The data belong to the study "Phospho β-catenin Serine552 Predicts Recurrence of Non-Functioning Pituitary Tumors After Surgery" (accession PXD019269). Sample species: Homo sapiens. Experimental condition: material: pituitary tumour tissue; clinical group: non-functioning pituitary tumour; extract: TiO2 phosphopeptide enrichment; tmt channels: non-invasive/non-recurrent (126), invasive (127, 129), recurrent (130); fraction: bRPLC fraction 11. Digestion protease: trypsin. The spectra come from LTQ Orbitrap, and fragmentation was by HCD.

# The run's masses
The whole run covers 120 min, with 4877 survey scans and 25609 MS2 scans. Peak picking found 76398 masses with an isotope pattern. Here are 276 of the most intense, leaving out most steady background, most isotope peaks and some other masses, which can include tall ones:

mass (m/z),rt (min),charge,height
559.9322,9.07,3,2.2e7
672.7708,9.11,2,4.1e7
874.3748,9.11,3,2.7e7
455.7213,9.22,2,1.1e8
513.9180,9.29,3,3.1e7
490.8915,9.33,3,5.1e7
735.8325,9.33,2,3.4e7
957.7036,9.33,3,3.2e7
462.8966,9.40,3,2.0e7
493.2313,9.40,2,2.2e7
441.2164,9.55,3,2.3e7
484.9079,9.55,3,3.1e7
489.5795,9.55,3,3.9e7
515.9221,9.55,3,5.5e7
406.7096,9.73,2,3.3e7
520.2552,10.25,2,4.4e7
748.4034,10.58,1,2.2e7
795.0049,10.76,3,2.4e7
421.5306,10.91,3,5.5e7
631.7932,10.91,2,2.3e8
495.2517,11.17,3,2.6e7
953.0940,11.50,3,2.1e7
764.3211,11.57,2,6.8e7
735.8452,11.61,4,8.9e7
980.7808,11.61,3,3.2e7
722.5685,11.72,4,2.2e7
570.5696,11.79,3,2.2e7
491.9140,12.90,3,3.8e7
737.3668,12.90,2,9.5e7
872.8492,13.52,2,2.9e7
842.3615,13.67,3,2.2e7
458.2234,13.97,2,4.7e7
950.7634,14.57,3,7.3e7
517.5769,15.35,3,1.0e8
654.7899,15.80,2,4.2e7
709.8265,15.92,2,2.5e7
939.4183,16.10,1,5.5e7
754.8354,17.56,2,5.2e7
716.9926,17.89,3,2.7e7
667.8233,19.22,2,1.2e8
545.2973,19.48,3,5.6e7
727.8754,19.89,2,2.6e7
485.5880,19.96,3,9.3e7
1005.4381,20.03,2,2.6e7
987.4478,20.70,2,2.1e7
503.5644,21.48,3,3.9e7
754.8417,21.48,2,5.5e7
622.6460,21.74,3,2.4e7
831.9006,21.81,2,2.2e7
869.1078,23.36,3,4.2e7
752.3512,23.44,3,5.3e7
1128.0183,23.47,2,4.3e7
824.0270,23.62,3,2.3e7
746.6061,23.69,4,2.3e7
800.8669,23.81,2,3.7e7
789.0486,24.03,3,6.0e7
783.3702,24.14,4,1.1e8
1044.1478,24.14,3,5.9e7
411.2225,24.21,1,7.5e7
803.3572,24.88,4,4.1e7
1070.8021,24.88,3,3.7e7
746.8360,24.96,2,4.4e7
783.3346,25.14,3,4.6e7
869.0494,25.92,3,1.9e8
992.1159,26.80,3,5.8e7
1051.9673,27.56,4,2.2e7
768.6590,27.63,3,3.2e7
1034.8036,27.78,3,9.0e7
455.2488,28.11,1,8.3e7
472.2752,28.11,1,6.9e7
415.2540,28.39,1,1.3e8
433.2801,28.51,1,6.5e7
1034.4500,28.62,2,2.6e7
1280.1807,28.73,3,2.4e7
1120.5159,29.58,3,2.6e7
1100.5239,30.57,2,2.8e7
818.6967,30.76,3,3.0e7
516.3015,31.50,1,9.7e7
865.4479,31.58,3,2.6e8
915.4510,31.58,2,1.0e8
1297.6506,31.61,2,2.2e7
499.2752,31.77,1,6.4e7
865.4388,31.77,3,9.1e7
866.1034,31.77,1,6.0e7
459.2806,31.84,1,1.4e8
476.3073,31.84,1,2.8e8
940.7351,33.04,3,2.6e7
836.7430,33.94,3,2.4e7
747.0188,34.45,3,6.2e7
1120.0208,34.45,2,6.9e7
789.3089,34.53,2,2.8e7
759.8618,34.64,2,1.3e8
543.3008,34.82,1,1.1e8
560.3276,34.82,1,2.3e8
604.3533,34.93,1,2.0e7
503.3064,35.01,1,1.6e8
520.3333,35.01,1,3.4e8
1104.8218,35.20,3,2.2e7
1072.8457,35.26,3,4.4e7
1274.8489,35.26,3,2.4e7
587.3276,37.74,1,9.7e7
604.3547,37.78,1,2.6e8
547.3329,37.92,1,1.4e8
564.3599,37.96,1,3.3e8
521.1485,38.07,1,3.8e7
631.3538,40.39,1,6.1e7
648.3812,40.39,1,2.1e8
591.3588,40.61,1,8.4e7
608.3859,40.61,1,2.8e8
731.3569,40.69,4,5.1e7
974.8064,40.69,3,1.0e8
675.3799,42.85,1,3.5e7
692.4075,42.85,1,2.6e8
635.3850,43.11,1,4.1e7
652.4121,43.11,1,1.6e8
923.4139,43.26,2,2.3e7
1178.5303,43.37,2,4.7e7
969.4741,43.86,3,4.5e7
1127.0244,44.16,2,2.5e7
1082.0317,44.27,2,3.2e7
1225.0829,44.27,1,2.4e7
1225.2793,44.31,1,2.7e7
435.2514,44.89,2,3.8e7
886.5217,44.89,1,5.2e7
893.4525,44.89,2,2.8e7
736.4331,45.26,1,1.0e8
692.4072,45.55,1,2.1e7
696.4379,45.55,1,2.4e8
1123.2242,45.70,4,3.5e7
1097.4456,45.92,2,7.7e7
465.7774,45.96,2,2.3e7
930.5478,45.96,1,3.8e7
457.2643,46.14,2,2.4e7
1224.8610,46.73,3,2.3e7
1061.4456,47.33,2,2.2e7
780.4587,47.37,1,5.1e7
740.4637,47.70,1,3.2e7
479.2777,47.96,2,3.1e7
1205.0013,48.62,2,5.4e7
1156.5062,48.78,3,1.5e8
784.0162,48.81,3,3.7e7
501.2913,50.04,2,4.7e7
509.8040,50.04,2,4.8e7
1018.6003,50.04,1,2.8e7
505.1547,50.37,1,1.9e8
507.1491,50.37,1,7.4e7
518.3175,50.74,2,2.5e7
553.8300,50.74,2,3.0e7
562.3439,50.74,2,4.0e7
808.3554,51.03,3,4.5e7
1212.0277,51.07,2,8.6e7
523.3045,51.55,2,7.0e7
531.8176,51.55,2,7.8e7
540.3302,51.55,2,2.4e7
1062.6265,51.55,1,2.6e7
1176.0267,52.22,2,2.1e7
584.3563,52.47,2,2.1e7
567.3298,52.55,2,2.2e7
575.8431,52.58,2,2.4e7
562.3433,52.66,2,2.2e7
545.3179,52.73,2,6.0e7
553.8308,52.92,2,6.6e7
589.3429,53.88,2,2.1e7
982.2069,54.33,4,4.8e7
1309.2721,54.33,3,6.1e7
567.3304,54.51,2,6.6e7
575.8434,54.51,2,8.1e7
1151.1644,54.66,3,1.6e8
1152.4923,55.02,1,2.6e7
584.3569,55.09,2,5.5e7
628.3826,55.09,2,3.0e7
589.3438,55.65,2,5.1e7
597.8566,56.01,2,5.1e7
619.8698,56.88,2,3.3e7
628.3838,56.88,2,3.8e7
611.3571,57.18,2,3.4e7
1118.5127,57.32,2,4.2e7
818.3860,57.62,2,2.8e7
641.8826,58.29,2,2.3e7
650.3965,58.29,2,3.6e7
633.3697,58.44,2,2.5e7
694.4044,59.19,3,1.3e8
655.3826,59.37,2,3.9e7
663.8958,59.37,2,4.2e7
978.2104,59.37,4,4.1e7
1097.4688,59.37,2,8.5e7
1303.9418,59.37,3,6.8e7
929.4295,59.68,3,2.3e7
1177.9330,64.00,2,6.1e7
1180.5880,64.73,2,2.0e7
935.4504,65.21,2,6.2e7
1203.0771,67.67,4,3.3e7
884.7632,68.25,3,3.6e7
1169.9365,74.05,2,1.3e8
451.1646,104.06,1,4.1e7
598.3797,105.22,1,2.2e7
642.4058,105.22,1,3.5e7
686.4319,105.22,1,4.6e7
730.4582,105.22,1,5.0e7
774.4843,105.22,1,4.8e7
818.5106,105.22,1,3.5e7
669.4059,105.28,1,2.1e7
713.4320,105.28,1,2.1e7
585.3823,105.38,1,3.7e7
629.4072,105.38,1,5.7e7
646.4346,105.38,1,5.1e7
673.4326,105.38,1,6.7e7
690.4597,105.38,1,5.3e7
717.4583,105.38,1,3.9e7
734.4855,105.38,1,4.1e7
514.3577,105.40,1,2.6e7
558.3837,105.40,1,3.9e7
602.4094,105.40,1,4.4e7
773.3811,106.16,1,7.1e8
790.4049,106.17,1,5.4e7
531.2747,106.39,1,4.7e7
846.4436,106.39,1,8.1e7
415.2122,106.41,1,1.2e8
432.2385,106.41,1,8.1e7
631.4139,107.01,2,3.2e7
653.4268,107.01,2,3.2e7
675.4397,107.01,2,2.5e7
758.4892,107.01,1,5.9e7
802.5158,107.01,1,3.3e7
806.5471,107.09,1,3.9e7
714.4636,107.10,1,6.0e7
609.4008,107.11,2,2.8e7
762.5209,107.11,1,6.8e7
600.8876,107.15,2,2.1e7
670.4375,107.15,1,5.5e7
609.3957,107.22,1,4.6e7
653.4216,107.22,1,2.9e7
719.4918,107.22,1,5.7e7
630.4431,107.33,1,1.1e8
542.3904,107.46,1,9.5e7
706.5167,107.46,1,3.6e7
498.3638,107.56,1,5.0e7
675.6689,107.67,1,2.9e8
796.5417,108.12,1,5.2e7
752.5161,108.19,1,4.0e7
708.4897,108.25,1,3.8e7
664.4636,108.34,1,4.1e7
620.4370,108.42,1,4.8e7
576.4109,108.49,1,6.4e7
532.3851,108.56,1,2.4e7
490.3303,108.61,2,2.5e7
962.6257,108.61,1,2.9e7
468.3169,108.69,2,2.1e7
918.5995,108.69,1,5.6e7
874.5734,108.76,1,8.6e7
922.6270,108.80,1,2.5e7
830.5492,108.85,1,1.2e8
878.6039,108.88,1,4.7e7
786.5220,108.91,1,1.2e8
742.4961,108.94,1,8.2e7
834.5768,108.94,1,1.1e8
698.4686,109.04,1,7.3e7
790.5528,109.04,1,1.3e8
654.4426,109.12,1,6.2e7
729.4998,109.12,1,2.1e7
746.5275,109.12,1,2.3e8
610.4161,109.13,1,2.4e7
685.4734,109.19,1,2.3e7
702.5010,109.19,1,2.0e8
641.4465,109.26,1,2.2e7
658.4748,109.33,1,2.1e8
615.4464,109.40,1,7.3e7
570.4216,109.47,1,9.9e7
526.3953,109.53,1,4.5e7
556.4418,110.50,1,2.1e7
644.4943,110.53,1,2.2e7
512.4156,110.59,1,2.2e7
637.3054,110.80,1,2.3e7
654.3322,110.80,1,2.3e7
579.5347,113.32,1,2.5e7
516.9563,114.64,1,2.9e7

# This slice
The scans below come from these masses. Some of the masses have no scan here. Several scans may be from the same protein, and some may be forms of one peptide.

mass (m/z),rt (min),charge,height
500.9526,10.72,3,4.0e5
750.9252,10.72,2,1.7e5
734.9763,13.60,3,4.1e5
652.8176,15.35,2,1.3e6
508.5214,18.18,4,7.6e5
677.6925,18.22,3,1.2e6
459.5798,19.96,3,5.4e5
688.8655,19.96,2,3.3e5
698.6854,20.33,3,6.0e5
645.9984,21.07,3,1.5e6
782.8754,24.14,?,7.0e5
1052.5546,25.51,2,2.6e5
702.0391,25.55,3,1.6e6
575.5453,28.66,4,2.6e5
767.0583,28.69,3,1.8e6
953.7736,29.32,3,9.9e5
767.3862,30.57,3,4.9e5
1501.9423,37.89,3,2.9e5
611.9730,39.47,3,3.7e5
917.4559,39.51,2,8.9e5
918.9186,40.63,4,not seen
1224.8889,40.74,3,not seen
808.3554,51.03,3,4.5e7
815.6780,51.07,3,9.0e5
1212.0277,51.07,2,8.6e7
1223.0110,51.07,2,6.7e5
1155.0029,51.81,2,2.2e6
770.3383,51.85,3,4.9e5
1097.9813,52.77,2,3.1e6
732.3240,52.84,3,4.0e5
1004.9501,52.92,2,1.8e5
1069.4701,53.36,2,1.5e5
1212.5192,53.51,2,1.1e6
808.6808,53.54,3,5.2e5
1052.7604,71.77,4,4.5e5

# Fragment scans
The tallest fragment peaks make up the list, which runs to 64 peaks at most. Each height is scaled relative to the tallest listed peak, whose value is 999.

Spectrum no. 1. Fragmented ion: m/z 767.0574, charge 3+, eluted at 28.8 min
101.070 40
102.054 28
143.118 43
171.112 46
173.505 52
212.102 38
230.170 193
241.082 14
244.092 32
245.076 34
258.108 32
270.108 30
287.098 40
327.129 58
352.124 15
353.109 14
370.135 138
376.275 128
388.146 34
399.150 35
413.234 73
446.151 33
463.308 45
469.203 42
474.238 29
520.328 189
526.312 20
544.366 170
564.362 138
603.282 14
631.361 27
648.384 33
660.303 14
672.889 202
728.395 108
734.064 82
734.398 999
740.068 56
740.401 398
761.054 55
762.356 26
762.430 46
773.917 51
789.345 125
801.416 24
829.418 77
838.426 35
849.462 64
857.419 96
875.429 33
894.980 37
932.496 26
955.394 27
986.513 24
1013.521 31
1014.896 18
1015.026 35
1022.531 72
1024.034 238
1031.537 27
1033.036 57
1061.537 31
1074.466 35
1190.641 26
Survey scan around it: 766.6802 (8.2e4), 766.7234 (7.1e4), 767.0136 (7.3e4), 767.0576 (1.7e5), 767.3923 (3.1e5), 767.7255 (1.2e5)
Fragment annotation: immonium E (102.054) | intact tag (230.170) | y1 (376.275) | b3-H3PO4 (413.234) | b4-H3PO4 (526.312) | y3 (544.366) | y6++ (564.362) | y8++ (672.889) | prec-H3PO4+++ (734.398) | prec-H2O+++ (761.054) | y10++ (773.917) | b12-H3PO4++ (829.418) | b7-H3PO4 (857.419) | y12++ (894.980) | b7 (955.394) | b9-H3PO4 (1074.466)
Putative IDs:
1) (+229.16)-GGS(+79.97)LESDGC(+57.02)PK(+229.16)EPAK(+229.16): firm, 99%
From: Methyl-CpG-binding protein 2 (MECP2, P51608)

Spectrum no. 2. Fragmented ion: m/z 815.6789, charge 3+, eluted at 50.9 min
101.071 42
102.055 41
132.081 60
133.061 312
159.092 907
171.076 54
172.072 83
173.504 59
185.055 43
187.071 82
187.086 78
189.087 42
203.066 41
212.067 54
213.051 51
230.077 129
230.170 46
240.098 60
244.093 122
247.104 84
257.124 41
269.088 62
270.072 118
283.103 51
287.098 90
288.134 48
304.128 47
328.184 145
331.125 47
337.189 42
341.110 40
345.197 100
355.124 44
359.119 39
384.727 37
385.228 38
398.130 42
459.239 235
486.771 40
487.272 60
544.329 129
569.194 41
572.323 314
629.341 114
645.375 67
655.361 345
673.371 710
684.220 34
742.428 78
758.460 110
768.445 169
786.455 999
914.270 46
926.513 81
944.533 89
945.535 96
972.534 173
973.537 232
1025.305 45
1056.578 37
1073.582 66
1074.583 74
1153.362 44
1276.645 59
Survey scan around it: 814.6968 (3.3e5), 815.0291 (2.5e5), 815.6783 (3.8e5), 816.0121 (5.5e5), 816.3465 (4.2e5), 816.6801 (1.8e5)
Fragment annotation: immonium Q (101.071) | immonium E (102.055) | y1 (133.061) | immonium W (159.092) | int. TS-H2O (171.076) | int. GN (172.072) | int. SD-H2O (185.055) | int. GE (187.071) | int. TS (189.087) | int. SD (203.066) | y2-NH3 (230.077) | intact tag (230.170) | int. DQ (244.093) | y2 (247.104) | int. QQ (257.124) | y3-NH3 (287.098) | int. WT (288.134) | y3 (304.128) | int. SDQ (331.125) | b1 (345.197) | int. QDD (359.119) | b2 (459.239) | a3 (544.329) | b3 (572.323) | a4 (645.375) | b4-H2O (655.361) | b4 (673.371) | y7 (684.220) | a5 (758.460) | b5-H2O (768.445) | b5 (786.455) | y9 (914.270) | a6 (944.533) | a6 isotope (945.535) | b6 (972.534) | y10-NH3 (1025.305) | b7 (1073.582) | b7 isotope (1074.583) | y11-NH3 (1153.362)
Putative IDs:
1) (+229.16)-DNLTLWTSDQQDDDGGEGNN with a sodium ion in place of a proton (+21.982 Da) (unlocalised): good, 90%
From: 14-3-3 protein gamma (YWHAG, P61981)

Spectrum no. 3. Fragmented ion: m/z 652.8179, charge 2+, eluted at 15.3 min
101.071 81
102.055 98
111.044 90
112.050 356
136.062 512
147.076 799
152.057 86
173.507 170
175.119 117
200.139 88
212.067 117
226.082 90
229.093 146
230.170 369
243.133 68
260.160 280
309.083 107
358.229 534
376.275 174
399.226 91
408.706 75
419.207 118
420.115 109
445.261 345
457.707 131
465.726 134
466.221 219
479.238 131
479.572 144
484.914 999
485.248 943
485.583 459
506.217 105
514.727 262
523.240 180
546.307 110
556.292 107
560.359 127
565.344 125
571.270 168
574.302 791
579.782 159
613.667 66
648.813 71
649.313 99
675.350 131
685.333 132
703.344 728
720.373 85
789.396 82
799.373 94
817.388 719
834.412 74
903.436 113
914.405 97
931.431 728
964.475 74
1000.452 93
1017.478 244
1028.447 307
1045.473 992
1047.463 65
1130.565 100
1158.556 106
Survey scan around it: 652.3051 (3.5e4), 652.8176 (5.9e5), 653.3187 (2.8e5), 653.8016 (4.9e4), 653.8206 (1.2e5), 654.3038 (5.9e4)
Fragment annotation: immonium Q (101.071) | immonium E (102.055) | y1 (147.076) | int. NN (229.093) | intact tag (230.170) | y2-NH3 (243.133) | y2 (260.160) | b1 (358.229) | b2 (445.261) | a3 (546.307) | b3-H2O (556.292) | b3 (574.302) | a4 (675.350) | b4-H2O (685.333) | b4 (703.344) | a5 (789.396) | b5-H2O (799.373) | b5 (817.388) | a6 (903.436) | b6-NH3 (914.405) | b6 (931.431) | a7 (1017.478) | b7-NH3 (1028.447) | b7 (1045.473) | a8 (1130.565) | b8 (1158.556)
Putative IDs:
1) (+229.16)-QSEENNNLQ: firm, 99%
From: Isoform 2 of Retrotransposon-derived protein PEG10 (PEG10, Q86TG7-2) (or a close relative)

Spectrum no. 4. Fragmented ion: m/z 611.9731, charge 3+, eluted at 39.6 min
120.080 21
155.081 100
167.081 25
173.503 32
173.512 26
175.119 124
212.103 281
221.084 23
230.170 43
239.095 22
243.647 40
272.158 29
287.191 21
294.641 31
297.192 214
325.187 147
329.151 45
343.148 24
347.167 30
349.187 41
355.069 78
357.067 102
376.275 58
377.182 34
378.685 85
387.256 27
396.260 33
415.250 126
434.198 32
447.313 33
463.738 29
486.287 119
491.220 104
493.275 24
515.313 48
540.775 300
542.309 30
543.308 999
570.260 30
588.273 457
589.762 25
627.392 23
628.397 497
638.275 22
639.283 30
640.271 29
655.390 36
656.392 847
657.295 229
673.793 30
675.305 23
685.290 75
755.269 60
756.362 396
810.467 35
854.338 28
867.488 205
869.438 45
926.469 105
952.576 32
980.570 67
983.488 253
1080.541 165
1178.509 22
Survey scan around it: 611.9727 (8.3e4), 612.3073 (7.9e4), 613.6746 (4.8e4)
Fragment annotation: int. PG (155.081) | y1 (175.119) | int. PGG (212.103) | intact tag (230.170) | b1 (287.191) | y6++ (294.641) | int. GLPG (325.187) | y3 (347.167) | y8-H3PO4++ (378.685) | a2 (387.256) | b2 (415.250) | y4 (434.198) | y10-H3PO4++ (463.738) | b3 (486.287) | y5 (491.220) | a4 (515.313) | y12-H3PO4++ (540.775) | b4 (543.308) | y6-H2O (570.260) | y6 (588.273) | y12++ (589.762) | a5 (628.397) | b5 (656.392) | y7-H3PO4 (657.295) | y7 (755.269) | y8-H3PO4 (756.362) | b7 (810.467) | y8 (854.338) | b8 (867.488) | y10-H3PO4 (926.469) | a9 (952.576) | b9 (980.570) | y11-H3PO4 (983.488) | y12-H3PO4 (1080.541) | y12 (1178.509)
Putative IDs:
1) (+229.16)-GQAGLPGGLVS(+79.97)PGSGDR: firm, 99%
From: Junctional cadherin 5-associated protein (JCAD, Q9P266)

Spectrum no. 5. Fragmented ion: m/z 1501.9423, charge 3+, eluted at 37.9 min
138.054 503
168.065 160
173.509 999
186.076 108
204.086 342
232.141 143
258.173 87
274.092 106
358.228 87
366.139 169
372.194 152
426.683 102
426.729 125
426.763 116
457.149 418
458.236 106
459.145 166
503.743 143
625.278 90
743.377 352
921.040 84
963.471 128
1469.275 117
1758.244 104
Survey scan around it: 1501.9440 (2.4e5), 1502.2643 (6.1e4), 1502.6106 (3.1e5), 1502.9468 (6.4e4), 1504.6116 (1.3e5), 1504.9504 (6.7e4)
Fragment annotation: y2 (232.141) | b1 (358.228) | y6++ (372.194) | y4 (458.236) | y10++ (625.278) | y6 (743.377) | b6 (963.471)
Putative IDs:
1) (+229.16)-QVNYNDAAQEDQDNQS(+79.97)EYSVGSEEEDEDFDERPEGR picked at isotope +1: speculative, 20%
2) (+229.16)-QVNYNDAAQEDQDNQSEYSVGS(+79.97)EEEDEDFDERPEGR picked at isotope +1: speculative, 20%
3) (+229.16)-QVNYNDAAQEDQDNQSEYS(+79.97)VGSEEEDEDFDERPEGR picked at isotope +1: speculative, 20%
Positional isomers that this scan does not fully resolve.
From: Isoform 3 of Chromodomain-helicase-DNA-binding protein 3 (CHD3, Q12873-3) (or a close relative), if the peptide is right

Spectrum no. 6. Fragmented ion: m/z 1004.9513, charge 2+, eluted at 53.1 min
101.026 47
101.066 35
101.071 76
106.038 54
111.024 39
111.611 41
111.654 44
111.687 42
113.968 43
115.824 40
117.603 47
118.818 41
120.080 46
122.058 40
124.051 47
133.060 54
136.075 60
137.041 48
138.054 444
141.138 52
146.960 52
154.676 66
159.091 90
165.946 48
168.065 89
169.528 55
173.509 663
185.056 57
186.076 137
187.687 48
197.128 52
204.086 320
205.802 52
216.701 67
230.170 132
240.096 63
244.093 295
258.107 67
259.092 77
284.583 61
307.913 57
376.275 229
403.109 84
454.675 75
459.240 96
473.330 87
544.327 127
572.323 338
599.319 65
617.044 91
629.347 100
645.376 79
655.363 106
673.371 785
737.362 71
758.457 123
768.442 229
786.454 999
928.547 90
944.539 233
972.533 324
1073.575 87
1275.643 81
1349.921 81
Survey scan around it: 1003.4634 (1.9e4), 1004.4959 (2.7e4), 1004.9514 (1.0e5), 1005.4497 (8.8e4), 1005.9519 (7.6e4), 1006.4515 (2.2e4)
Relative to scan 2, the neutral mass is about 436.13 Da lighter. The peaks in common include that scan's b2, b3, b4, b5, b6 and b7.
Fragment annotation: immonium Q (101.071) | y2 (133.060) | immonium W (159.091) | intact tag (230.170) | int. DDDG (403.109) | b2 (459.240) | a3 (544.327) | b3 (572.323) | a4 (645.376) | b4-H2O (655.363) | b4 (673.371) | a5 (758.457) | b5-H2O (768.442) | b5 (786.454) | a6 (944.539) | b6 (972.533) | b7 (1073.575) | b9 (1275.643)
Putative IDs:
1) (+229.16)-DNLTLWTSDQQDDDGG: firm, 99%
From: 14-3-3 protein gamma (YWHAG, P61981)

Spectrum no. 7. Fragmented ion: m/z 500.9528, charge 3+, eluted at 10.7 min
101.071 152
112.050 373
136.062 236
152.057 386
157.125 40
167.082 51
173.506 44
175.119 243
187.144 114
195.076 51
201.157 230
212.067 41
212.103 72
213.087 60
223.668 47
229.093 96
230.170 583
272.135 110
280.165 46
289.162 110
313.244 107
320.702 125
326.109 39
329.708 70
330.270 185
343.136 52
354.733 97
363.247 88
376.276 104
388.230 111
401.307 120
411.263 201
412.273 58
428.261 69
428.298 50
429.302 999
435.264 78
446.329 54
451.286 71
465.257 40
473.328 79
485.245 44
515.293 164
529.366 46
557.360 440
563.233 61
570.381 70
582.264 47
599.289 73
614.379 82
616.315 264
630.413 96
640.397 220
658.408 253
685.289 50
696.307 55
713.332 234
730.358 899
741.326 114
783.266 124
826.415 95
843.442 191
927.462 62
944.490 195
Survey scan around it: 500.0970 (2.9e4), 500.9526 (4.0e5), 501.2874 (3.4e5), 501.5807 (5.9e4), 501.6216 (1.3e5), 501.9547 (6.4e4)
Fragment annotation: immonium Q (101.071) | y1 (175.119) | int. NN (229.093) | intact tag (230.170) | y2-NH3 (272.135) | y2 (289.162) | b4-H2O++ (320.702) | b4++ (329.708) | a1 (330.270) | int. NNN (343.136) | y3 (388.230) | a2 (401.307) | b2-NH3 (412.273) | b2 (429.302) | y4-NH3 (485.245) | a3 (529.366) | b3 (557.360) | y5-NH3 (599.289) | y5 (616.315) | a4 (630.413) | b4-H2O (640.397) | b4 (658.408) | y6-NH3 (713.332) | y6 (730.358) | y7-NH3 (826.415) | y7 (843.442) | y8-NH3 (927.462) | y8 (944.490)
Putative IDs:
1) K(+229.16)AQTLNNNVNR: good, 95%
From: Laminin subunit alpha-3 (LAMA3, Q16787)

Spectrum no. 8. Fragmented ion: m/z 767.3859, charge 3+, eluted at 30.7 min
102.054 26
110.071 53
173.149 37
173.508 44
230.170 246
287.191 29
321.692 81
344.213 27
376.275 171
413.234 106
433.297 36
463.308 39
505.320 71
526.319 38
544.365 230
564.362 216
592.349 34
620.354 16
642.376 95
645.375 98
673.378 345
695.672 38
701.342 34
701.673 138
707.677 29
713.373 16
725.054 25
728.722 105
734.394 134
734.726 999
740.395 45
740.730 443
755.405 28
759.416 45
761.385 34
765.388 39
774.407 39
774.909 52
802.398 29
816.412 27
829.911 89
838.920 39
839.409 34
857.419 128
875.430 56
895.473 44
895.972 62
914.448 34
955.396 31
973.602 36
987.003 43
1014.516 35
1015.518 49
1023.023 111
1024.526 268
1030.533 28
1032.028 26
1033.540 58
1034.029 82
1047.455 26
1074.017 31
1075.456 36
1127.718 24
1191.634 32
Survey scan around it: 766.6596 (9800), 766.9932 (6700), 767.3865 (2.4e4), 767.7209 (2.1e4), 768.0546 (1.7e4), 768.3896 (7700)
Fragment annotation: immonium E (102.054) | intact tag (230.170) | b1 (287.191) | b2 (344.213) | y1 (376.275) | b3-H3PO4 (413.234) | b4-H3PO4 (526.319) | y3 (544.365) | y6++ (564.362) | prec-H3PO4+++ (734.394) | prec-H3PO4+++ isotope (734.726) | prec-NH3+++ (761.385) | b7-H3PO4 (857.419) | b8-H3PO4 (914.448) | b7 (955.396) | y6 (1127.718)
Putative IDs:
1) (+229.16)-GGS(+79.97)LESDGC(+57.02)PK(+229.16)EPAK(+229.16) picked at isotope +1: tentative, 45%
2) (+229.16)-GGSLES(+79.97)DGC(+57.02)PK(+229.16)EPAK(+229.16) picked at isotope +1: tentative, 45%
Positional isomers that this scan does not fully resolve.
From: Methyl-CpG-binding protein 2 (MECP2, P51608)

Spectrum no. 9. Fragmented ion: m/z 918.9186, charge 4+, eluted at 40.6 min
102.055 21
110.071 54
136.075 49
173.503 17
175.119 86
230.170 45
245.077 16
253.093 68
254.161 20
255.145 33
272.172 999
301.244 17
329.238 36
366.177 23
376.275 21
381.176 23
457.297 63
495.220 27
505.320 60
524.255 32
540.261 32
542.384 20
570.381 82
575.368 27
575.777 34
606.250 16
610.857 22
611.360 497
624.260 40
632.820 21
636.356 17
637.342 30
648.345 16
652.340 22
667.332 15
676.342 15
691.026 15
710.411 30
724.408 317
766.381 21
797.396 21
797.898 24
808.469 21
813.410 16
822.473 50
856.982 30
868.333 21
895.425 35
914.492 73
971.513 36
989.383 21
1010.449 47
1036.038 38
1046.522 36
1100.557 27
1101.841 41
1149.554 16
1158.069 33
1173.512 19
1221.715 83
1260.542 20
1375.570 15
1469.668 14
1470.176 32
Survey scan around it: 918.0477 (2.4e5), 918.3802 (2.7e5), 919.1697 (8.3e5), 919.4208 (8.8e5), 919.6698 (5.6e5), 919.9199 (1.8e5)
Fragment annotation: immonium E (102.055) | immonium H (110.071) | immonium Y (136.075) | y1 (175.119) | intact tag (230.170) | int. ED (245.077) | int. HD (253.093) | y2-H2O (254.161) | y2-NH3 (255.145) | y2 (272.172) | a1 (301.244) | b1 (329.238) | int. IHD (366.177) | b2 (457.297) | int. EIHD (495.220) | b7++ (505.320) | y4 (524.255) | a3 (542.384) | b3 (570.381) | b9++ (611.360) | y5 (637.342) | int. PVSRPD (652.340) | b11++ (724.408) | y6 (766.381) | b13++ (822.473) | b14-H3PO4++ (856.982) | y7 (895.425) | b15-H3PO4++ (914.492) | b16-H3PO4++ (971.513) | y8 (1010.449) | b17-H3PO4++ (1036.038) | b18-H3PO4++ (1100.557) | b18++ (1149.554) | b19-H3PO4++ (1158.069) | y9 (1173.512) | b9 (1221.715) | y10 (1260.542) | y11 (1375.570) | b24-H3PO4++ (1469.668) | b24-H3PO4++ isotope (1470.176)
Putative IDs:
1) (+229.16)-VQIPVSRPDPEPVS(+79.97)DNEEDSYDEEIHDPR: firm, 99%
From: Tight junction protein 1 (TJP1, Q07157)

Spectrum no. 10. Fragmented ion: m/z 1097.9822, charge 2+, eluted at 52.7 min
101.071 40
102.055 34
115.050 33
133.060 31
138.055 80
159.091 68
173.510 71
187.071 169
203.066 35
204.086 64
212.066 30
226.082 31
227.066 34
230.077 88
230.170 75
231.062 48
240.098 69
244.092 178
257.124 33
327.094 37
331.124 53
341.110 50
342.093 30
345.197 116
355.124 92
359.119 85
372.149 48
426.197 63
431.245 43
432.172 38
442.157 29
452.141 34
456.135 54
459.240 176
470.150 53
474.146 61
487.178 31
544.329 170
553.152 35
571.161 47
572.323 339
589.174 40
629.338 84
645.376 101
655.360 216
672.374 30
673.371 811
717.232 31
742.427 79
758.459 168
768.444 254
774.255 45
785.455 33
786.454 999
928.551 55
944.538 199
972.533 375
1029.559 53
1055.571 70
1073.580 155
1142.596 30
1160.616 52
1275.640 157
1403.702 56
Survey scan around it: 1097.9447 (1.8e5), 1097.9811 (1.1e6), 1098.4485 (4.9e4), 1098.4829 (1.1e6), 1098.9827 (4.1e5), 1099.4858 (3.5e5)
Against scan 6, the neutral mass is about 186.06 Da heavier. Shared peaks include that scan's b2, b3, b4, b5, b6, b7 and b9.
Fragment annotation: immonium Q (101.071) | immonium E (102.055) | int. GG (115.050) | immonium W (159.091) | y2-H2O (187.071) | int. SD (203.066) | int. DGG (230.077) | intact tag (230.170) | int. DD (231.062) | y3-H2O (244.092) | int. QQ (257.124) | int. SDQ (331.124) | b1 (345.197) | int. QDD (359.119) | int. DQQ (372.149) | a2 (431.245) | int. TSDQ (432.172) | b2 (459.240) | int. QDDD (474.146) | int. DQQD (487.178) | a3 (544.329) | b3 (572.323) | a4 (645.376) | b4-H2O (655.360) | b4 (673.371) | a5 (758.459) | b5-H2O (768.444) | y8-H2O (774.255) | b5 (786.454) | a6 (944.538) | b6 (972.533) | b7-H2O (1055.571) | b7 (1073.580) | b8-H2O (1142.596) | b8 (1160.616) | b9 (1275.640) | b10 (1403.702)
Putative IDs:
1) (+229.16)-DNLTLWTSDQQDDDGGEG: firm, 99%
From: 14-3-3 protein gamma (YWHAG, P61981)

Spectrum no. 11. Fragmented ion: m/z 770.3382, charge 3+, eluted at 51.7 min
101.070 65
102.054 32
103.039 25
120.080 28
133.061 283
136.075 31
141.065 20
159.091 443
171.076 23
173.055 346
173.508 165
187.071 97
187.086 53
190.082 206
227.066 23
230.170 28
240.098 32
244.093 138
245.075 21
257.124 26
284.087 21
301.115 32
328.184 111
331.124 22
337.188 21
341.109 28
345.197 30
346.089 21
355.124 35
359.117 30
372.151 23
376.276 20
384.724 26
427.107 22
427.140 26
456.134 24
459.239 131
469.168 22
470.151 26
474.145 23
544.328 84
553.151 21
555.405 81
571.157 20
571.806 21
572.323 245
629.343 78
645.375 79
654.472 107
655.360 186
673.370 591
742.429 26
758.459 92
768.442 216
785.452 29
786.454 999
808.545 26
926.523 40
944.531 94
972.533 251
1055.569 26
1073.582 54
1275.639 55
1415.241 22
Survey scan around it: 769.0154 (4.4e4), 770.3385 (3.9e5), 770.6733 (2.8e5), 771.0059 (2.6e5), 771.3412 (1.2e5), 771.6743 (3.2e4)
Against scan 10, this peptide measures about 114.04 Da heavier. Recurring here: that scan's b1, b2, b3, b4, b5, b6, b7 and b9.
Fragment annotation: immonium Q (101.070) | immonium E (102.054) | y1 (133.061) | immonium W (159.091) | y2-NH3 (173.055) | int. GE (187.071) | y2 (190.082) | intact tag (230.170) | int. DQ (244.093) | int. QQ (257.124) | y3-H2O (301.115) | int. SDQ (331.124) | b1 (345.197) | int. DDD (346.089) | y4-NH3 (359.117) | int. DQQ (372.151) | b2 (459.239) | int. QDDD (474.145) | a3 (544.328) | b3 (572.323) | a4 (645.375) | b4-H2O (655.360) | b4 (673.370) | a5 (758.459) | b5-H2O (768.442) | b5 (786.454) | b6 (972.533) | b7-H2O (1055.569) | b7 (1073.582) | b9 (1275.639)
Putative IDs:
1) (+229.16)-DNLTLWTSDQQDDDGGEGN: firm, 99%
From: 14-3-3 protein gamma (YWHAG, P61981)

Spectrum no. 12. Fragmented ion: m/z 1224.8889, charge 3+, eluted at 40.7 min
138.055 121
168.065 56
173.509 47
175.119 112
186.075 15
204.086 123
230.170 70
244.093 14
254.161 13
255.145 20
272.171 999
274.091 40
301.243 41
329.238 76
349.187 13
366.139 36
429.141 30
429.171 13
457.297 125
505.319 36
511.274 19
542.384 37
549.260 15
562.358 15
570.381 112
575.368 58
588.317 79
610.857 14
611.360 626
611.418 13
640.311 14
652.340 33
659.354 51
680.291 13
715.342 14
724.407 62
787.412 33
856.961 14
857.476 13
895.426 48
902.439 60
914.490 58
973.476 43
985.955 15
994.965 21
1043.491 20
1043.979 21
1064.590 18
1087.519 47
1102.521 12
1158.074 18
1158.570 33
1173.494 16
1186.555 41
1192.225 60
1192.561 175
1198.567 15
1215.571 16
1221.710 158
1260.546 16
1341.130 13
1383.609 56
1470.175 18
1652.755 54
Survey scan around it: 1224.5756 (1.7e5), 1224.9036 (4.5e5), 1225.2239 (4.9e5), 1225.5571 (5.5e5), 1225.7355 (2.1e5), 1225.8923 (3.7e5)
The same neutral mass as scan 9, in a different charge state and at about the same time. Shared peaks include that scan's b7++, b9, b9++, b11++, y1, y2, y7 and y10.
Fragment annotation: y1 (175.119) | intact tag (230.170) | int. NE (244.093) | y2-H2O (254.161) | y2-NH3 (255.145) | y2 (272.171) | a1 (301.243) | b1 (329.238) | b2 (457.297) | b7++ (505.319) | a3 (542.384) | b3 (570.381) | b9++ (611.360) | int. PVSRPD (652.340) | b11++ (724.407) | y7 (895.426) | b15-H3PO4++ (914.490) | b19-H3PO4++ (1158.074) | b19-H3PO4++ isotope (1158.570) | prec-H3PO4+++ (1192.225) | prec-H3PO4+++ isotope (1192.561) | b9 (1221.710) | y10 (1260.546)
Putative IDs:
1) (+229.16)-VQIPVSRPDPEPVS(+79.97)DNEEDSYDEEIHDPR: good, 90%
From: Tight junction protein 1 (TJP1, Q07157)

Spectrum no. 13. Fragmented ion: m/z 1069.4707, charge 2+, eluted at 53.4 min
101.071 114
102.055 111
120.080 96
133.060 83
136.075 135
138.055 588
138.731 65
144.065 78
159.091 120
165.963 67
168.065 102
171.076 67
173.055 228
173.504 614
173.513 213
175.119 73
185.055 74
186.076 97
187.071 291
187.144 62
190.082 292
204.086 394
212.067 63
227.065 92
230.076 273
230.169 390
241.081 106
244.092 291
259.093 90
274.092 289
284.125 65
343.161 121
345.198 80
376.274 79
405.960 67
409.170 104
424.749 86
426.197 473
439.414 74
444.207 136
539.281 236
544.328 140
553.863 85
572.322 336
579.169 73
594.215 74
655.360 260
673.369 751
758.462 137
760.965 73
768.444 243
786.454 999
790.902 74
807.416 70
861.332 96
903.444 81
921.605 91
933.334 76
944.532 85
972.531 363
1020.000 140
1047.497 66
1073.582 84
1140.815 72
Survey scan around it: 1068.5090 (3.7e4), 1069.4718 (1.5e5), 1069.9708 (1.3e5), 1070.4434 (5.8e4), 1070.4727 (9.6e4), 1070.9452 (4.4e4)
Compared with scan 10, the neutral mass is about 57.02 Da lighter. Shared peaks include that scan's b1, b3, b4, b5, b6 and b7.
Fragment annotation: immonium Q (101.071) | immonium E (102.055) | immonium W (159.091) | y2-H2O (187.071) | int. DGG (230.076) | intact tag (230.169) | y3-H2O (244.092) | b1 (345.198) | a3 (544.328) | b3 (572.322) | b4-H2O (655.360) | b4 (673.369) | a5 (758.462) | b5-H2O (768.444) | b5 (786.454) | a6 (944.532) | b6 (972.531) | b7 (1073.582)
Putative IDs:
1) (+229.16)-DNLTLWTSDQQDDDGGE: fair, 80%
From: 14-3-3 protein gamma (YWHAG, P61981), if the peptide is right

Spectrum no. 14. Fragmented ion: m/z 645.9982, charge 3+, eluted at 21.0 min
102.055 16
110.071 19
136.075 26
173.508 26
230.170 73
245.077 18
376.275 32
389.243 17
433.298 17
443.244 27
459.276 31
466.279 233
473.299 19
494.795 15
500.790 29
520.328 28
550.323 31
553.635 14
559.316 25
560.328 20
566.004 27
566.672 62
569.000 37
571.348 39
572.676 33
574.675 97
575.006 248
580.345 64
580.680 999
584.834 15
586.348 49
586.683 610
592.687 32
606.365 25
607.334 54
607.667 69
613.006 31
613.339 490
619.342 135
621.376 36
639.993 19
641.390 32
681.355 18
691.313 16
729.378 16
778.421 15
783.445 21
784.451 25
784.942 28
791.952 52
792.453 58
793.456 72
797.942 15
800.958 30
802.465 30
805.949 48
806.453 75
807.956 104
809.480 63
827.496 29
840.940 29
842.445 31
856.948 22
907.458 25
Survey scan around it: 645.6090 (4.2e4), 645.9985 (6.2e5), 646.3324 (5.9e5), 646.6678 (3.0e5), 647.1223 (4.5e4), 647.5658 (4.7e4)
Fragment annotation: intact tag (230.170) | y1 (376.275) | y5++ (389.243) | y2 (433.298) | y7++ (466.279) | b2 (473.299) | y8-H3PO4++ (500.790) | y3 (520.328) | y9-H3PO4++ (550.323) | prec-H3PO4+++ (613.339) | y4 (621.376) | prec-H2O+++ (639.993) | b4-H3PO4 (641.390) | b6-H3PO4 (907.458)
Putative IDs:
1) (+229.16)-SRVS(+79.97)VS(+79.97)PGRTSGK(+229.16): good, 85%
2) (+229.16)-S(+79.97)RVSVS(+79.97)PGRTSGK(+229.16): speculative, 15%
Positional isomers that this scan does not fully resolve.
From: Serine/arginine repetitive matrix protein 1 (SRRM1, Q8IYB3)

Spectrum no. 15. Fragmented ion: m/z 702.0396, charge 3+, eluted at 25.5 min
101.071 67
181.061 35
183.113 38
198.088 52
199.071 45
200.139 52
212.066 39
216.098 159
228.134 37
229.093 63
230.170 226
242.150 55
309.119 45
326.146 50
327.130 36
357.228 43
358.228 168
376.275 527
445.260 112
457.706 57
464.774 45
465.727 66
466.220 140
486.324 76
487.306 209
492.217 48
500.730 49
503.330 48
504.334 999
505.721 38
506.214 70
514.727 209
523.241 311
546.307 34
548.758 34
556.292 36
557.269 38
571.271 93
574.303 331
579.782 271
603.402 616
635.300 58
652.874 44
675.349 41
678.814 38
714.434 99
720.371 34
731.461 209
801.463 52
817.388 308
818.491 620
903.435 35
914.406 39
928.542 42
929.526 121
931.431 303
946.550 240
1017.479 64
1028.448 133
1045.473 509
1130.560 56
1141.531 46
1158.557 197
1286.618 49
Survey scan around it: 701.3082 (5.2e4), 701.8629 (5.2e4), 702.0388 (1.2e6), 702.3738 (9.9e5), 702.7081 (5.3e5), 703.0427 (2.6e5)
Relative to scan 3, this peptide measures about 799.48 Da heavier. Recurring here: that scan's b1, b2, b3, b5, b6, b7 and b8. Moved by the same mass: scan 3's y1 to 946.550 (y6 here).
Fragment annotation: immonium Q (101.071) | int. QS-H2O (198.088) | int. NL-CO (200.139) | int. QS (216.098) | int. NL (228.134) | int. NN (229.093) | intact tag (230.170) | int. LQ (242.150) | b1 (358.228) | y1 (376.275) | b2 (445.260) | y6-H2O++ (464.774) | y2-H2O (486.324) | y2-NH3 (487.306) | y2 (504.334) | a3 (546.307) | b3-H2O (556.292) | b3 (574.303) | y3 (603.402) | y4-NH3 (714.434) | y4 (731.461) | y5-NH3 (801.463) | b5 (817.388) | y5 (818.491) | a6 (903.435) | b6-NH3 (914.406) | y6-H2O (928.542) | y6-NH3 (929.526) | b6 (931.431) | y6 (946.550) | a7 (1017.479) | b7-NH3 (1028.448) | b7 (1045.473) | a8 (1130.560) | b8-NH3 (1141.531) | b8 (1158.557) | b9 (1286.618)
Putative IDs:
1) (+229.16)-QSEENNNLQSQVQK(+229.16): firm, 99%
From: Isoform 2 of Retrotransposon-derived protein PEG10 (PEG10, Q86TG7-2) (or a close relative)

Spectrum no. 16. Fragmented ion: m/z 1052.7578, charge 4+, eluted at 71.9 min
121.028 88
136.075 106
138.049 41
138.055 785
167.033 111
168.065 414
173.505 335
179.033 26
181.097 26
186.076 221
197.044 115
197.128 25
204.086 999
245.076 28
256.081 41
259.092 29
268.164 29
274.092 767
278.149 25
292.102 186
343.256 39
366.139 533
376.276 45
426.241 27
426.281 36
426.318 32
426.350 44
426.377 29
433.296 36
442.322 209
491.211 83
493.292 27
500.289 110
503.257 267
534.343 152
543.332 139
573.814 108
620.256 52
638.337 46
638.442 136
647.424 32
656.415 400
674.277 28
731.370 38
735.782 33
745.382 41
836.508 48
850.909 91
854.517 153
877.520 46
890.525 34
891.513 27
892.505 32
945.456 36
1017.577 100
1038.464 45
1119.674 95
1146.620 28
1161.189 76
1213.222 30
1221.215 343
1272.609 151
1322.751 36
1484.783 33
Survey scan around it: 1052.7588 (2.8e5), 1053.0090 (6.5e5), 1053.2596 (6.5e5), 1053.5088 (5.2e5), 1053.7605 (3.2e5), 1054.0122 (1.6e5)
Fragment annotation: immonium Y (136.075) | y5 (503.257) | b3 (543.332) | b4 (656.415) | y7 (745.382) | b6-H2O (836.508) | y16++ (850.909) | b6 (854.517) | y9 (945.456) | b7 (1017.577) | y19++ (1038.464) | b8 (1146.620) | y12 (1272.609)
Putative IDs:
1) (+229.16)-VVDIPTYEEAVSFPVAEGPPT(+79.97)PPAYPTEEALEPSGSR: tentative, 60%
2) (+229.16)-VVDIPTYEEAVSFPVAEGPPTPPAY(+79.97)PTEEALEPSGSR: speculative, 20%
3) (+229.16)-VVDIPTYEEAVS(+79.97)FPVAEGPPTPPAYPTEEALEPSGSR: speculative, 5%
Positional isomers that this scan does not fully resolve.
From: Transmembrane protein 61 (TMEM61, Q8N0U2)

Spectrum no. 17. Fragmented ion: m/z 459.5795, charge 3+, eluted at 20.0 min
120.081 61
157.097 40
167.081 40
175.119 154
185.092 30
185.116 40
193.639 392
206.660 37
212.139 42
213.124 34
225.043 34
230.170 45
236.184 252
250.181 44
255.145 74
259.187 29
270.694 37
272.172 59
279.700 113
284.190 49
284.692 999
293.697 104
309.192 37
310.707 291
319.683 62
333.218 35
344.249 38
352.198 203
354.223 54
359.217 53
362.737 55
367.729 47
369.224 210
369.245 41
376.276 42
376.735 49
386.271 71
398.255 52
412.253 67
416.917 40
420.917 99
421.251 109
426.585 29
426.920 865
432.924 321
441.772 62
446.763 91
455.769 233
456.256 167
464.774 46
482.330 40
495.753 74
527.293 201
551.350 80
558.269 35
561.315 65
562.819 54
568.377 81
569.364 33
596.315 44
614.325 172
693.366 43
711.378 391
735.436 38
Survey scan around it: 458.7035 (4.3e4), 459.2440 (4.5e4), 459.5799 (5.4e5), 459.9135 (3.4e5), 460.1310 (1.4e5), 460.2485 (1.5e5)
Fragment annotation: int. PS-CO (157.097) | int. PS-H2O (167.081) | y1 (175.119) | int. PS (185.092) | y3++ (185.116) | b1++ (193.639) | intact tag (230.170) | b2++ (250.181) | y2-NH3 (255.145) | y2 (272.172) | b3-H3PO4++ (284.692) | b4-H3PO4++ (333.218) | y3-NH3 (352.198) | y3 (369.224) | b5-H3PO4++ (376.735) | b1 (386.271) | b6-H3PO4++ (412.253) | prec-H3PO4+++ (426.920) | b7-H3PO4++ (455.769) | y4 (456.256) | b2-NH3 (482.330) | b7-H2O++ (495.753) | y5 (527.293) | b3-H3PO4 (568.377) | y6-H2O (596.315) | y6 (614.325) | y7-H2O (693.366) | y7 (711.378)
Putative IDs:
1) (+229.16)-RLS(+79.97)PSASPPR: firm, 99%
From: Serine/arginine repetitive matrix protein 1 (SRRM1, Q8IYB3)

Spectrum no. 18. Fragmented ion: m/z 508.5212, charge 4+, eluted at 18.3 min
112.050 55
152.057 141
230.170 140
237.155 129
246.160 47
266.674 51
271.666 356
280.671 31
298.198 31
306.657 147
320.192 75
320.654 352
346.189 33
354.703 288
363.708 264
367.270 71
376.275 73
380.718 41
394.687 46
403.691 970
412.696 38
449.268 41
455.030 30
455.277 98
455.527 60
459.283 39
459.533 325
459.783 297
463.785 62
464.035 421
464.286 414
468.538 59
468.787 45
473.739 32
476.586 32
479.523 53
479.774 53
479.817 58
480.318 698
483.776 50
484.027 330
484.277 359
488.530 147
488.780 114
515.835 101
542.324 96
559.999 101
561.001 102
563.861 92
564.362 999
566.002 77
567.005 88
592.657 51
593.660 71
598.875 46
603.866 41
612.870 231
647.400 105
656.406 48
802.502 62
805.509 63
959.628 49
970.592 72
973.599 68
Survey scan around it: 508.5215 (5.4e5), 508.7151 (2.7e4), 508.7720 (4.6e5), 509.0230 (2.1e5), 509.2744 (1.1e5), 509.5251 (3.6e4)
Fragment annotation: intact tag (230.170) | b2++ (237.155) | b3-H3PO4++ (271.666) | b4-H3PO4++ (320.192) | b3++ (320.654) | y2++ (367.270) | y1 (376.275) | b5-H3PO4++ (403.691) | y4++ (480.318) | prec-H3PO4++++ (484.027) | prec-H3PO4++++ isotope (484.277) | y5++ (515.835) | b3-H3PO4 (542.324) | y6++ (564.362) | y7-H3PO4++ (598.875) | y8-H3PO4++ (647.400) | y4 (959.628)
Putative IDs:
1) (+229.16)-SRS(+79.97)PS(+79.97)PAPEK(+229.16)K(+229.16): firm, 98%
From: Serine/arginine repetitive matrix protein 1 (SRRM1, Q8IYB3)

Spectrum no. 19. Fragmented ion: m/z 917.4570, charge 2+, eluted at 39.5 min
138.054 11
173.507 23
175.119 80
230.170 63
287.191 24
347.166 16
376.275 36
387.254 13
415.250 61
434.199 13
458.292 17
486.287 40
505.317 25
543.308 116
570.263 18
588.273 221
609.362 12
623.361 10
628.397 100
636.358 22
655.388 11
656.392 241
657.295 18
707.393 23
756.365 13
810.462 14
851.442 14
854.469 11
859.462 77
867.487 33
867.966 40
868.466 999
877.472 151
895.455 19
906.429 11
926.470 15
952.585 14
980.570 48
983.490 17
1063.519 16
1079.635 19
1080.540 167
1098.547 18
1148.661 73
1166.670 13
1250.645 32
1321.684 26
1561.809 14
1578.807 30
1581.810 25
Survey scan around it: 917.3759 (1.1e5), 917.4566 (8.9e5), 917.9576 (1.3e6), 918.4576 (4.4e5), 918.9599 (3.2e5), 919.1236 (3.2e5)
Same neutral mass as scan 4, at another charge and at about the same time. Shared peaks include scan 4's b5, b7, b8, b9, y1, y3, y4 and y6.
Fragment annotation: y1 (175.119) | intact tag (230.170) | b1 (287.191) | y3 (347.166) | a2 (387.254) | b2 (415.250) | y4 (434.199) | a3 (458.292) | b3 (486.287) | b4 (543.308) | y6-H2O (570.263) | y6 (588.273) | a5 (628.397) | b5 (656.392) | y7-H3PO4 (657.295) | y8-H3PO4 (756.365) | b7 (810.462) | b8 (867.487) | prec-H3PO4++ (868.466) | y10-H3PO4 (926.470) | b9 (980.570) | y11-H3PO4 (983.490) | b10 (1079.635) | y12-H3PO4 (1080.540) | b11-H3PO4 (1148.661) | y14-H3PO4 (1250.645) | y15-H3PO4 (1321.684) | b16-H3PO4 (1561.809)
Putative IDs:
1) (+229.16)-GQAGLPGGLVS(+79.97)PGSGDR: firm, 99%
From: Junctional cadherin 5-associated protein (JCAD, Q9P266)

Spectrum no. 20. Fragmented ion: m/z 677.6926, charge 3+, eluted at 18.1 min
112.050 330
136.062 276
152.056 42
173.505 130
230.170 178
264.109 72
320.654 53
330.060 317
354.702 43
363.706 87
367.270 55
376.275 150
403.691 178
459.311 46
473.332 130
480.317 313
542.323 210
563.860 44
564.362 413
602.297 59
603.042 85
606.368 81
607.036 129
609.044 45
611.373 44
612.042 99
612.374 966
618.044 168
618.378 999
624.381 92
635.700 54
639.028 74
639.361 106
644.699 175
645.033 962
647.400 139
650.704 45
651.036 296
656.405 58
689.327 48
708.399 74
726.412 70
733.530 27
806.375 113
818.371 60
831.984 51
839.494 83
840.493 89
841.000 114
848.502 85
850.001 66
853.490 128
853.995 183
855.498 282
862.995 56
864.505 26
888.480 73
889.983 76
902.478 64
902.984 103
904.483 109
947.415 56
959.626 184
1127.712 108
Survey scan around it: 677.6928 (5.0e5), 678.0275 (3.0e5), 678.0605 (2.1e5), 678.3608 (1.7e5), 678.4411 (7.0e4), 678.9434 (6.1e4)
The same neutral mass as scan 18, at another charge and at about the same time. The peaks in common include that scan's b3++, y1, y2++, y4, y4++ and y6++.
Fragment annotation: intact tag (230.170) | b3++ (320.654) | y2++ (367.270) | y1 (376.275) | b5-H3PO4++ (403.691) | y4++ (480.317) | b3-H3PO4 (542.323) | y6++ (564.362) | prec-H3PO4+++ (645.033) | y8-H3PO4++ (647.400) | y2 (733.530) | b5-H3PO4 (806.375) | y4 (959.626) | y6 (1127.712)
Putative IDs:
1) (+229.16)-SRS(+79.97)PS(+79.97)PAPEK(+229.16)K(+229.16): fair, 75%
2) (+229.16)-S(+79.97)RSPS(+79.97)PAPEK(+229.16)K(+229.16): speculative, 20%
Positional isomers that this scan does not fully resolve.
From: Serine/arginine repetitive matrix protein 1 (SRRM1, Q8IYB3)

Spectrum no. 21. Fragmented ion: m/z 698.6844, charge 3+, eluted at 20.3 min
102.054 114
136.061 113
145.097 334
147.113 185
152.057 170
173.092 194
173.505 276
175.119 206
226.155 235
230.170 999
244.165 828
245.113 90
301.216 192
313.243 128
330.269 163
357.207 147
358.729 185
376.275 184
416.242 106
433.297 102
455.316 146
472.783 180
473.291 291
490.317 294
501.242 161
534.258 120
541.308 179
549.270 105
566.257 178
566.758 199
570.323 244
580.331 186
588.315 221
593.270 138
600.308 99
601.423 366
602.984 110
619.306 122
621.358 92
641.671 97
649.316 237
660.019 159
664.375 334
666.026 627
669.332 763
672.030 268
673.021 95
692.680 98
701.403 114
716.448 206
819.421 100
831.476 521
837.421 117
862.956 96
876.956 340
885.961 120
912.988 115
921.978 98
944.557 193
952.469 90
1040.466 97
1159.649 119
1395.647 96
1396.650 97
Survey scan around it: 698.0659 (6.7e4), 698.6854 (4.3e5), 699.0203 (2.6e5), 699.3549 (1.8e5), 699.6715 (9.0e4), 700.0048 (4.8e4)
Fragment annotation: none
Putative IDs: no confident match

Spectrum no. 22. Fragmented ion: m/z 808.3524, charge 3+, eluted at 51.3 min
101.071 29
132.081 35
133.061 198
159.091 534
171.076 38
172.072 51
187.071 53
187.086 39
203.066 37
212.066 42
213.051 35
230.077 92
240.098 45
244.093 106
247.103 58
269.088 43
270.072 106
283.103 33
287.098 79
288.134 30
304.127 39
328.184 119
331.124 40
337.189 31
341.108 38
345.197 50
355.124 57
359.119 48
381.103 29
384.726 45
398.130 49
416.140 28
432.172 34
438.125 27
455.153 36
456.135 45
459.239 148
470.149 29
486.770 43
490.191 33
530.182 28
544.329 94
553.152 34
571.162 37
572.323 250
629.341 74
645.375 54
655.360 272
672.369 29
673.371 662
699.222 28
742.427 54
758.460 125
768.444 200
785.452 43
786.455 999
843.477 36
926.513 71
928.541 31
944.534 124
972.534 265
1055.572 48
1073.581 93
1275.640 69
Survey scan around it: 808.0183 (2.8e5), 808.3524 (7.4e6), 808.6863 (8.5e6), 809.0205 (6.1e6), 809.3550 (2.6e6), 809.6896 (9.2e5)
Relative to scan 2, this peptide measures about 21.98 Da lighter. The peaks in common include that scan's b3, b4, b5, b6, b7, y1, y2 and y3.
Fragment annotation: immonium Q (101.071) | y1 (133.061) | immonium W (159.091) | int. GN (172.072) | int. GE (187.071) | int. SD (203.066) | y2-NH3 (230.077) | int. DQ (244.093) | y2 (247.103) | y3-NH3 (287.098) | int. WT (288.134) | y3 (304.127) | int. SDQ (331.124) | b1 (345.197) | int. QDD (359.119) | y4-NH3 (416.140) | int. TSDQ (432.172) | b2 (459.239) | y5 (490.191) | y6-NH3 (530.182) | a3 (544.329) | b3 (572.323) | a4 (645.375) | b4-H2O (655.360) | b4 (673.371) | a5 (758.460) | b5-H2O (768.444) | b5 (786.455) | a6 (944.534) | b6 (972.534) | b7-H2O (1055.572) | b7 (1073.581) | b9 (1275.640)
Putative IDs:
1) (+229.16)-DNLTLWTSDQQDDDGGEGNN: firm, 99%
From: 14-3-3 protein gamma (YWHAG, P61981)

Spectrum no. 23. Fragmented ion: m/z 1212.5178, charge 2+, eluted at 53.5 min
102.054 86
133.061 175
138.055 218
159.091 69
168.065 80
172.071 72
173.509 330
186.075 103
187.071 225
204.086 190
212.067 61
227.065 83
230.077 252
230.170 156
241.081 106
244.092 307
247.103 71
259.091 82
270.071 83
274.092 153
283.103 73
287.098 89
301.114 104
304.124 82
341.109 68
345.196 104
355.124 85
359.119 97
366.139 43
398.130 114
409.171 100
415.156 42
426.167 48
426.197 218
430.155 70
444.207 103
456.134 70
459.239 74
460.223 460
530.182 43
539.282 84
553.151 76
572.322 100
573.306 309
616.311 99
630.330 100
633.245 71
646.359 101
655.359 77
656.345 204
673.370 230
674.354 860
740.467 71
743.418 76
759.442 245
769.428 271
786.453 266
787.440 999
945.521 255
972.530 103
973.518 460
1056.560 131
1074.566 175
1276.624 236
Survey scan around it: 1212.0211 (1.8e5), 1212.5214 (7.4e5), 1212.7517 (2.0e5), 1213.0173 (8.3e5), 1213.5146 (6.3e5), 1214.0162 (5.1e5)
Relative to scan 22, the neutral mass is about 0.99 Da heavier. Recurring here: that scan's b1, y1, y2 and y3. Moved by the same mass: scan 22's b2 to 460.223, b3 to 573.306, b4 to 674.354, b5 to 787.440, b6 to 973.518.
Fragment annotation: immonium E (102.054) | y1 (133.061) | immonium W (159.091) | int. GN (172.071) | int. GE (187.071) | y2-NH3 (230.077) | intact tag (230.170) | int. DQ (244.092) | y2 (247.103) | int. EGN-H2O (283.103) | y3-NH3 (287.098) | int. EGN (301.114) | y3 (304.124) | b1 (345.196) | int. QDD (359.119) | y4-H2O (415.156) | b2 (460.223) | y6-NH3 (530.182) | b3 (573.306) | a4 (646.359) | b4-H2O (656.345) | b4 (674.354) | a5 (759.442) | b5-H2O (769.428) | b5 (787.440) | a6 (945.521) | b6 (973.518) | b7-H2O (1056.560) | b7 (1074.566) | b9 (1276.624)
Putative IDs:
1) (+229.16)-DN(+0.98)LTLWTSDQQDDDGGEGNN: firm, 98%
From: 14-3-3 protein gamma (YWHAG, P61981)

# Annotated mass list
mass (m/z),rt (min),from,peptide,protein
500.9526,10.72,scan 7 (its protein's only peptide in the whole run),K(+229.16)AQTLNNNVNR,LAMA3 (rests on one peptide)
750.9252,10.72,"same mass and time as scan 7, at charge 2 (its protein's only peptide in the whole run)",K(+229.16)AQTLNNNVNR,LAMA3 (rests on one peptide)
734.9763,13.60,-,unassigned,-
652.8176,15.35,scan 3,(+229.16)-QSEENNNLQ,PEG10 (or a close relative)
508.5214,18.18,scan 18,(+229.16)-SRS(+79.97)PS(+79.97)PAPEK(+229.16)K(+229.16),SRRM1
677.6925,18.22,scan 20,(+229.16)-SRS(+79.97)PS(+79.97)PAPEK(+229.16)K(+229.16) (site uncertain),SRRM1
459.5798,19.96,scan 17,(+229.16)-RLS(+79.97)PSASPPR,SRRM1
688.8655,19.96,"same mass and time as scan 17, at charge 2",(+229.16)-RLS(+79.97)PSASPPR,SRRM1
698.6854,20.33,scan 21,unassigned,-
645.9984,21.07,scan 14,(+229.16)-SRVS(+79.97)VS(+79.97)PGRTSGK(+229.16) (site uncertain),SRRM1
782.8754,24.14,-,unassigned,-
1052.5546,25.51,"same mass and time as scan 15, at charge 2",(+229.16)-QSEENNNLQSQVQK(+229.16),PEG10 (or a close relative)
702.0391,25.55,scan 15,(+229.16)-QSEENNNLQSQVQK(+229.16),PEG10 (or a close relative)
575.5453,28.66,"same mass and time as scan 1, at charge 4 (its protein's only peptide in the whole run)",(+229.16)-GGS(+79.97)LESDGC(+57.02)PK(+229.16)EPAK(+229.16),MECP2 (rests on one peptide)
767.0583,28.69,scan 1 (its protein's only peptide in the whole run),(+229.16)-GGS(+79.97)LESDGC(+57.02)PK(+229.16)EPAK(+229.16),MECP2 (rests on one peptide)
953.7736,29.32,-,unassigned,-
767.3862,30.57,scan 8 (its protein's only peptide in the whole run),(+229.16)-GGS(+79.97)LESDGC(+57.02)PK(+229.16)EPAK(+229.16) picked at isotope +1 (site uncertain),MECP2 (rests on one peptide)
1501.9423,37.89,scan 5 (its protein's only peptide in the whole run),(+229.16)-QVNYNDAAQEDQDNQS(+79.97)EYSVGSEEEDEDFDERPEGR picked at isotope +1 (only a guess),"CHD3 (or a close relative), if the peptide is right (rests on one peptide)"
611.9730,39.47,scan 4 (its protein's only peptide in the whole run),(+229.16)-GQAGLPGGLVS(+79.97)PGSGDR,JCAD (rests on one peptide)
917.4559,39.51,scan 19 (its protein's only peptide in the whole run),(+229.16)-GQAGLPGGLVS(+79.97)PGSGDR,JCAD (rests on one peptide)
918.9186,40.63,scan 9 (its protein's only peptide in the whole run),(+229.16)-VQIPVSRPDPEPVS(+79.97)DNEEDSYDEEIHDPR,TJP1 (rests on one peptide)
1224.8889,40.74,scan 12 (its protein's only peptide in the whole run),(+229.16)-VQIPVSRPDPEPVS(+79.97)DNEEDSYDEEIHDPR,TJP1 (rests on one peptide)
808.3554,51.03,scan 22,(+229.16)-DNLTLWTSDQQDDDGGEGNN,YWHAG
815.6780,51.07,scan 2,(+229.16)-DNLTLWTSDQQDDDGGEGNN with a sodium ion in place of a proton (+21.982 Da) (unlocalised),YWHAG
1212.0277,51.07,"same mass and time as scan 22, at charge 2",(+229.16)-DNLTLWTSDQQDDDGGEGNN,YWHAG
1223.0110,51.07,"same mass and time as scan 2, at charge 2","(+229.16)-DNLTLWTSDQQDDDGGEGNN and a sodium ion in place of a proton (+21.982 Da), position not fixed by the fragments",YWHAG
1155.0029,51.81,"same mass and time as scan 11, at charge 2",(+229.16)-DNLTLWTSDQQDDDGGEGN,YWHAG
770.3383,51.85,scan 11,(+229.16)-DNLTLWTSDQQDDDGGEGN,YWHAG
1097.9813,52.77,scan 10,(+229.16)-DNLTLWTSDQQDDDGGEG,YWHAG
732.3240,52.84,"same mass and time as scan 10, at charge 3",(+229.16)-DNLTLWTSDQQDDDGGEG,YWHAG
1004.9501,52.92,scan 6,(+229.16)-DNLTLWTSDQQDDDGG,YWHAG
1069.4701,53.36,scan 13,(+229.16)-DNLTLWTSDQQDDDGGE (uncertain),"YWHAG, if the peptide is right"
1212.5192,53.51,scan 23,(+229.16)-DN(+0.98)LTLWTSDQQDDDGGEGNN,YWHAG
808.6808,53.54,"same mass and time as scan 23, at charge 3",(+229.16)-DN(+0.98)LTLWTSDQQDDDGGEGNN,YWHAG
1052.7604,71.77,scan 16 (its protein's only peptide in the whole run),(+229.16)-VVDIPTYEEAVSFPVAEGPPT(+79.97)PPAYPTEEALEPSGSR (site uncertain),TMEM61 (rests on one peptide)

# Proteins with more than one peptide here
- Scans 2, 6, 10, 11, 22 and 23: 4 peptides of 14-3-3 protein gamma (YWHAG, P61981). These scans cover residues 228-247 of its 247 residues. Scan 13 may belong here too.
- Scans 3 and 15: 2 peptides of Isoform 2 of Retrotransposon-derived protein PEG10 (PEG10, Q86TG7-2). These scans cover residues 23-36 of its 325 residues. Each could also come from a close relative.
- Scans 14, 17, 18 and 20: 3 peptides of Serine/arginine repetitive matrix protein 1 (SRRM1, Q8IYB3). These scans cover residues 207-217, 387-396 and 426-438 of its 904 residues.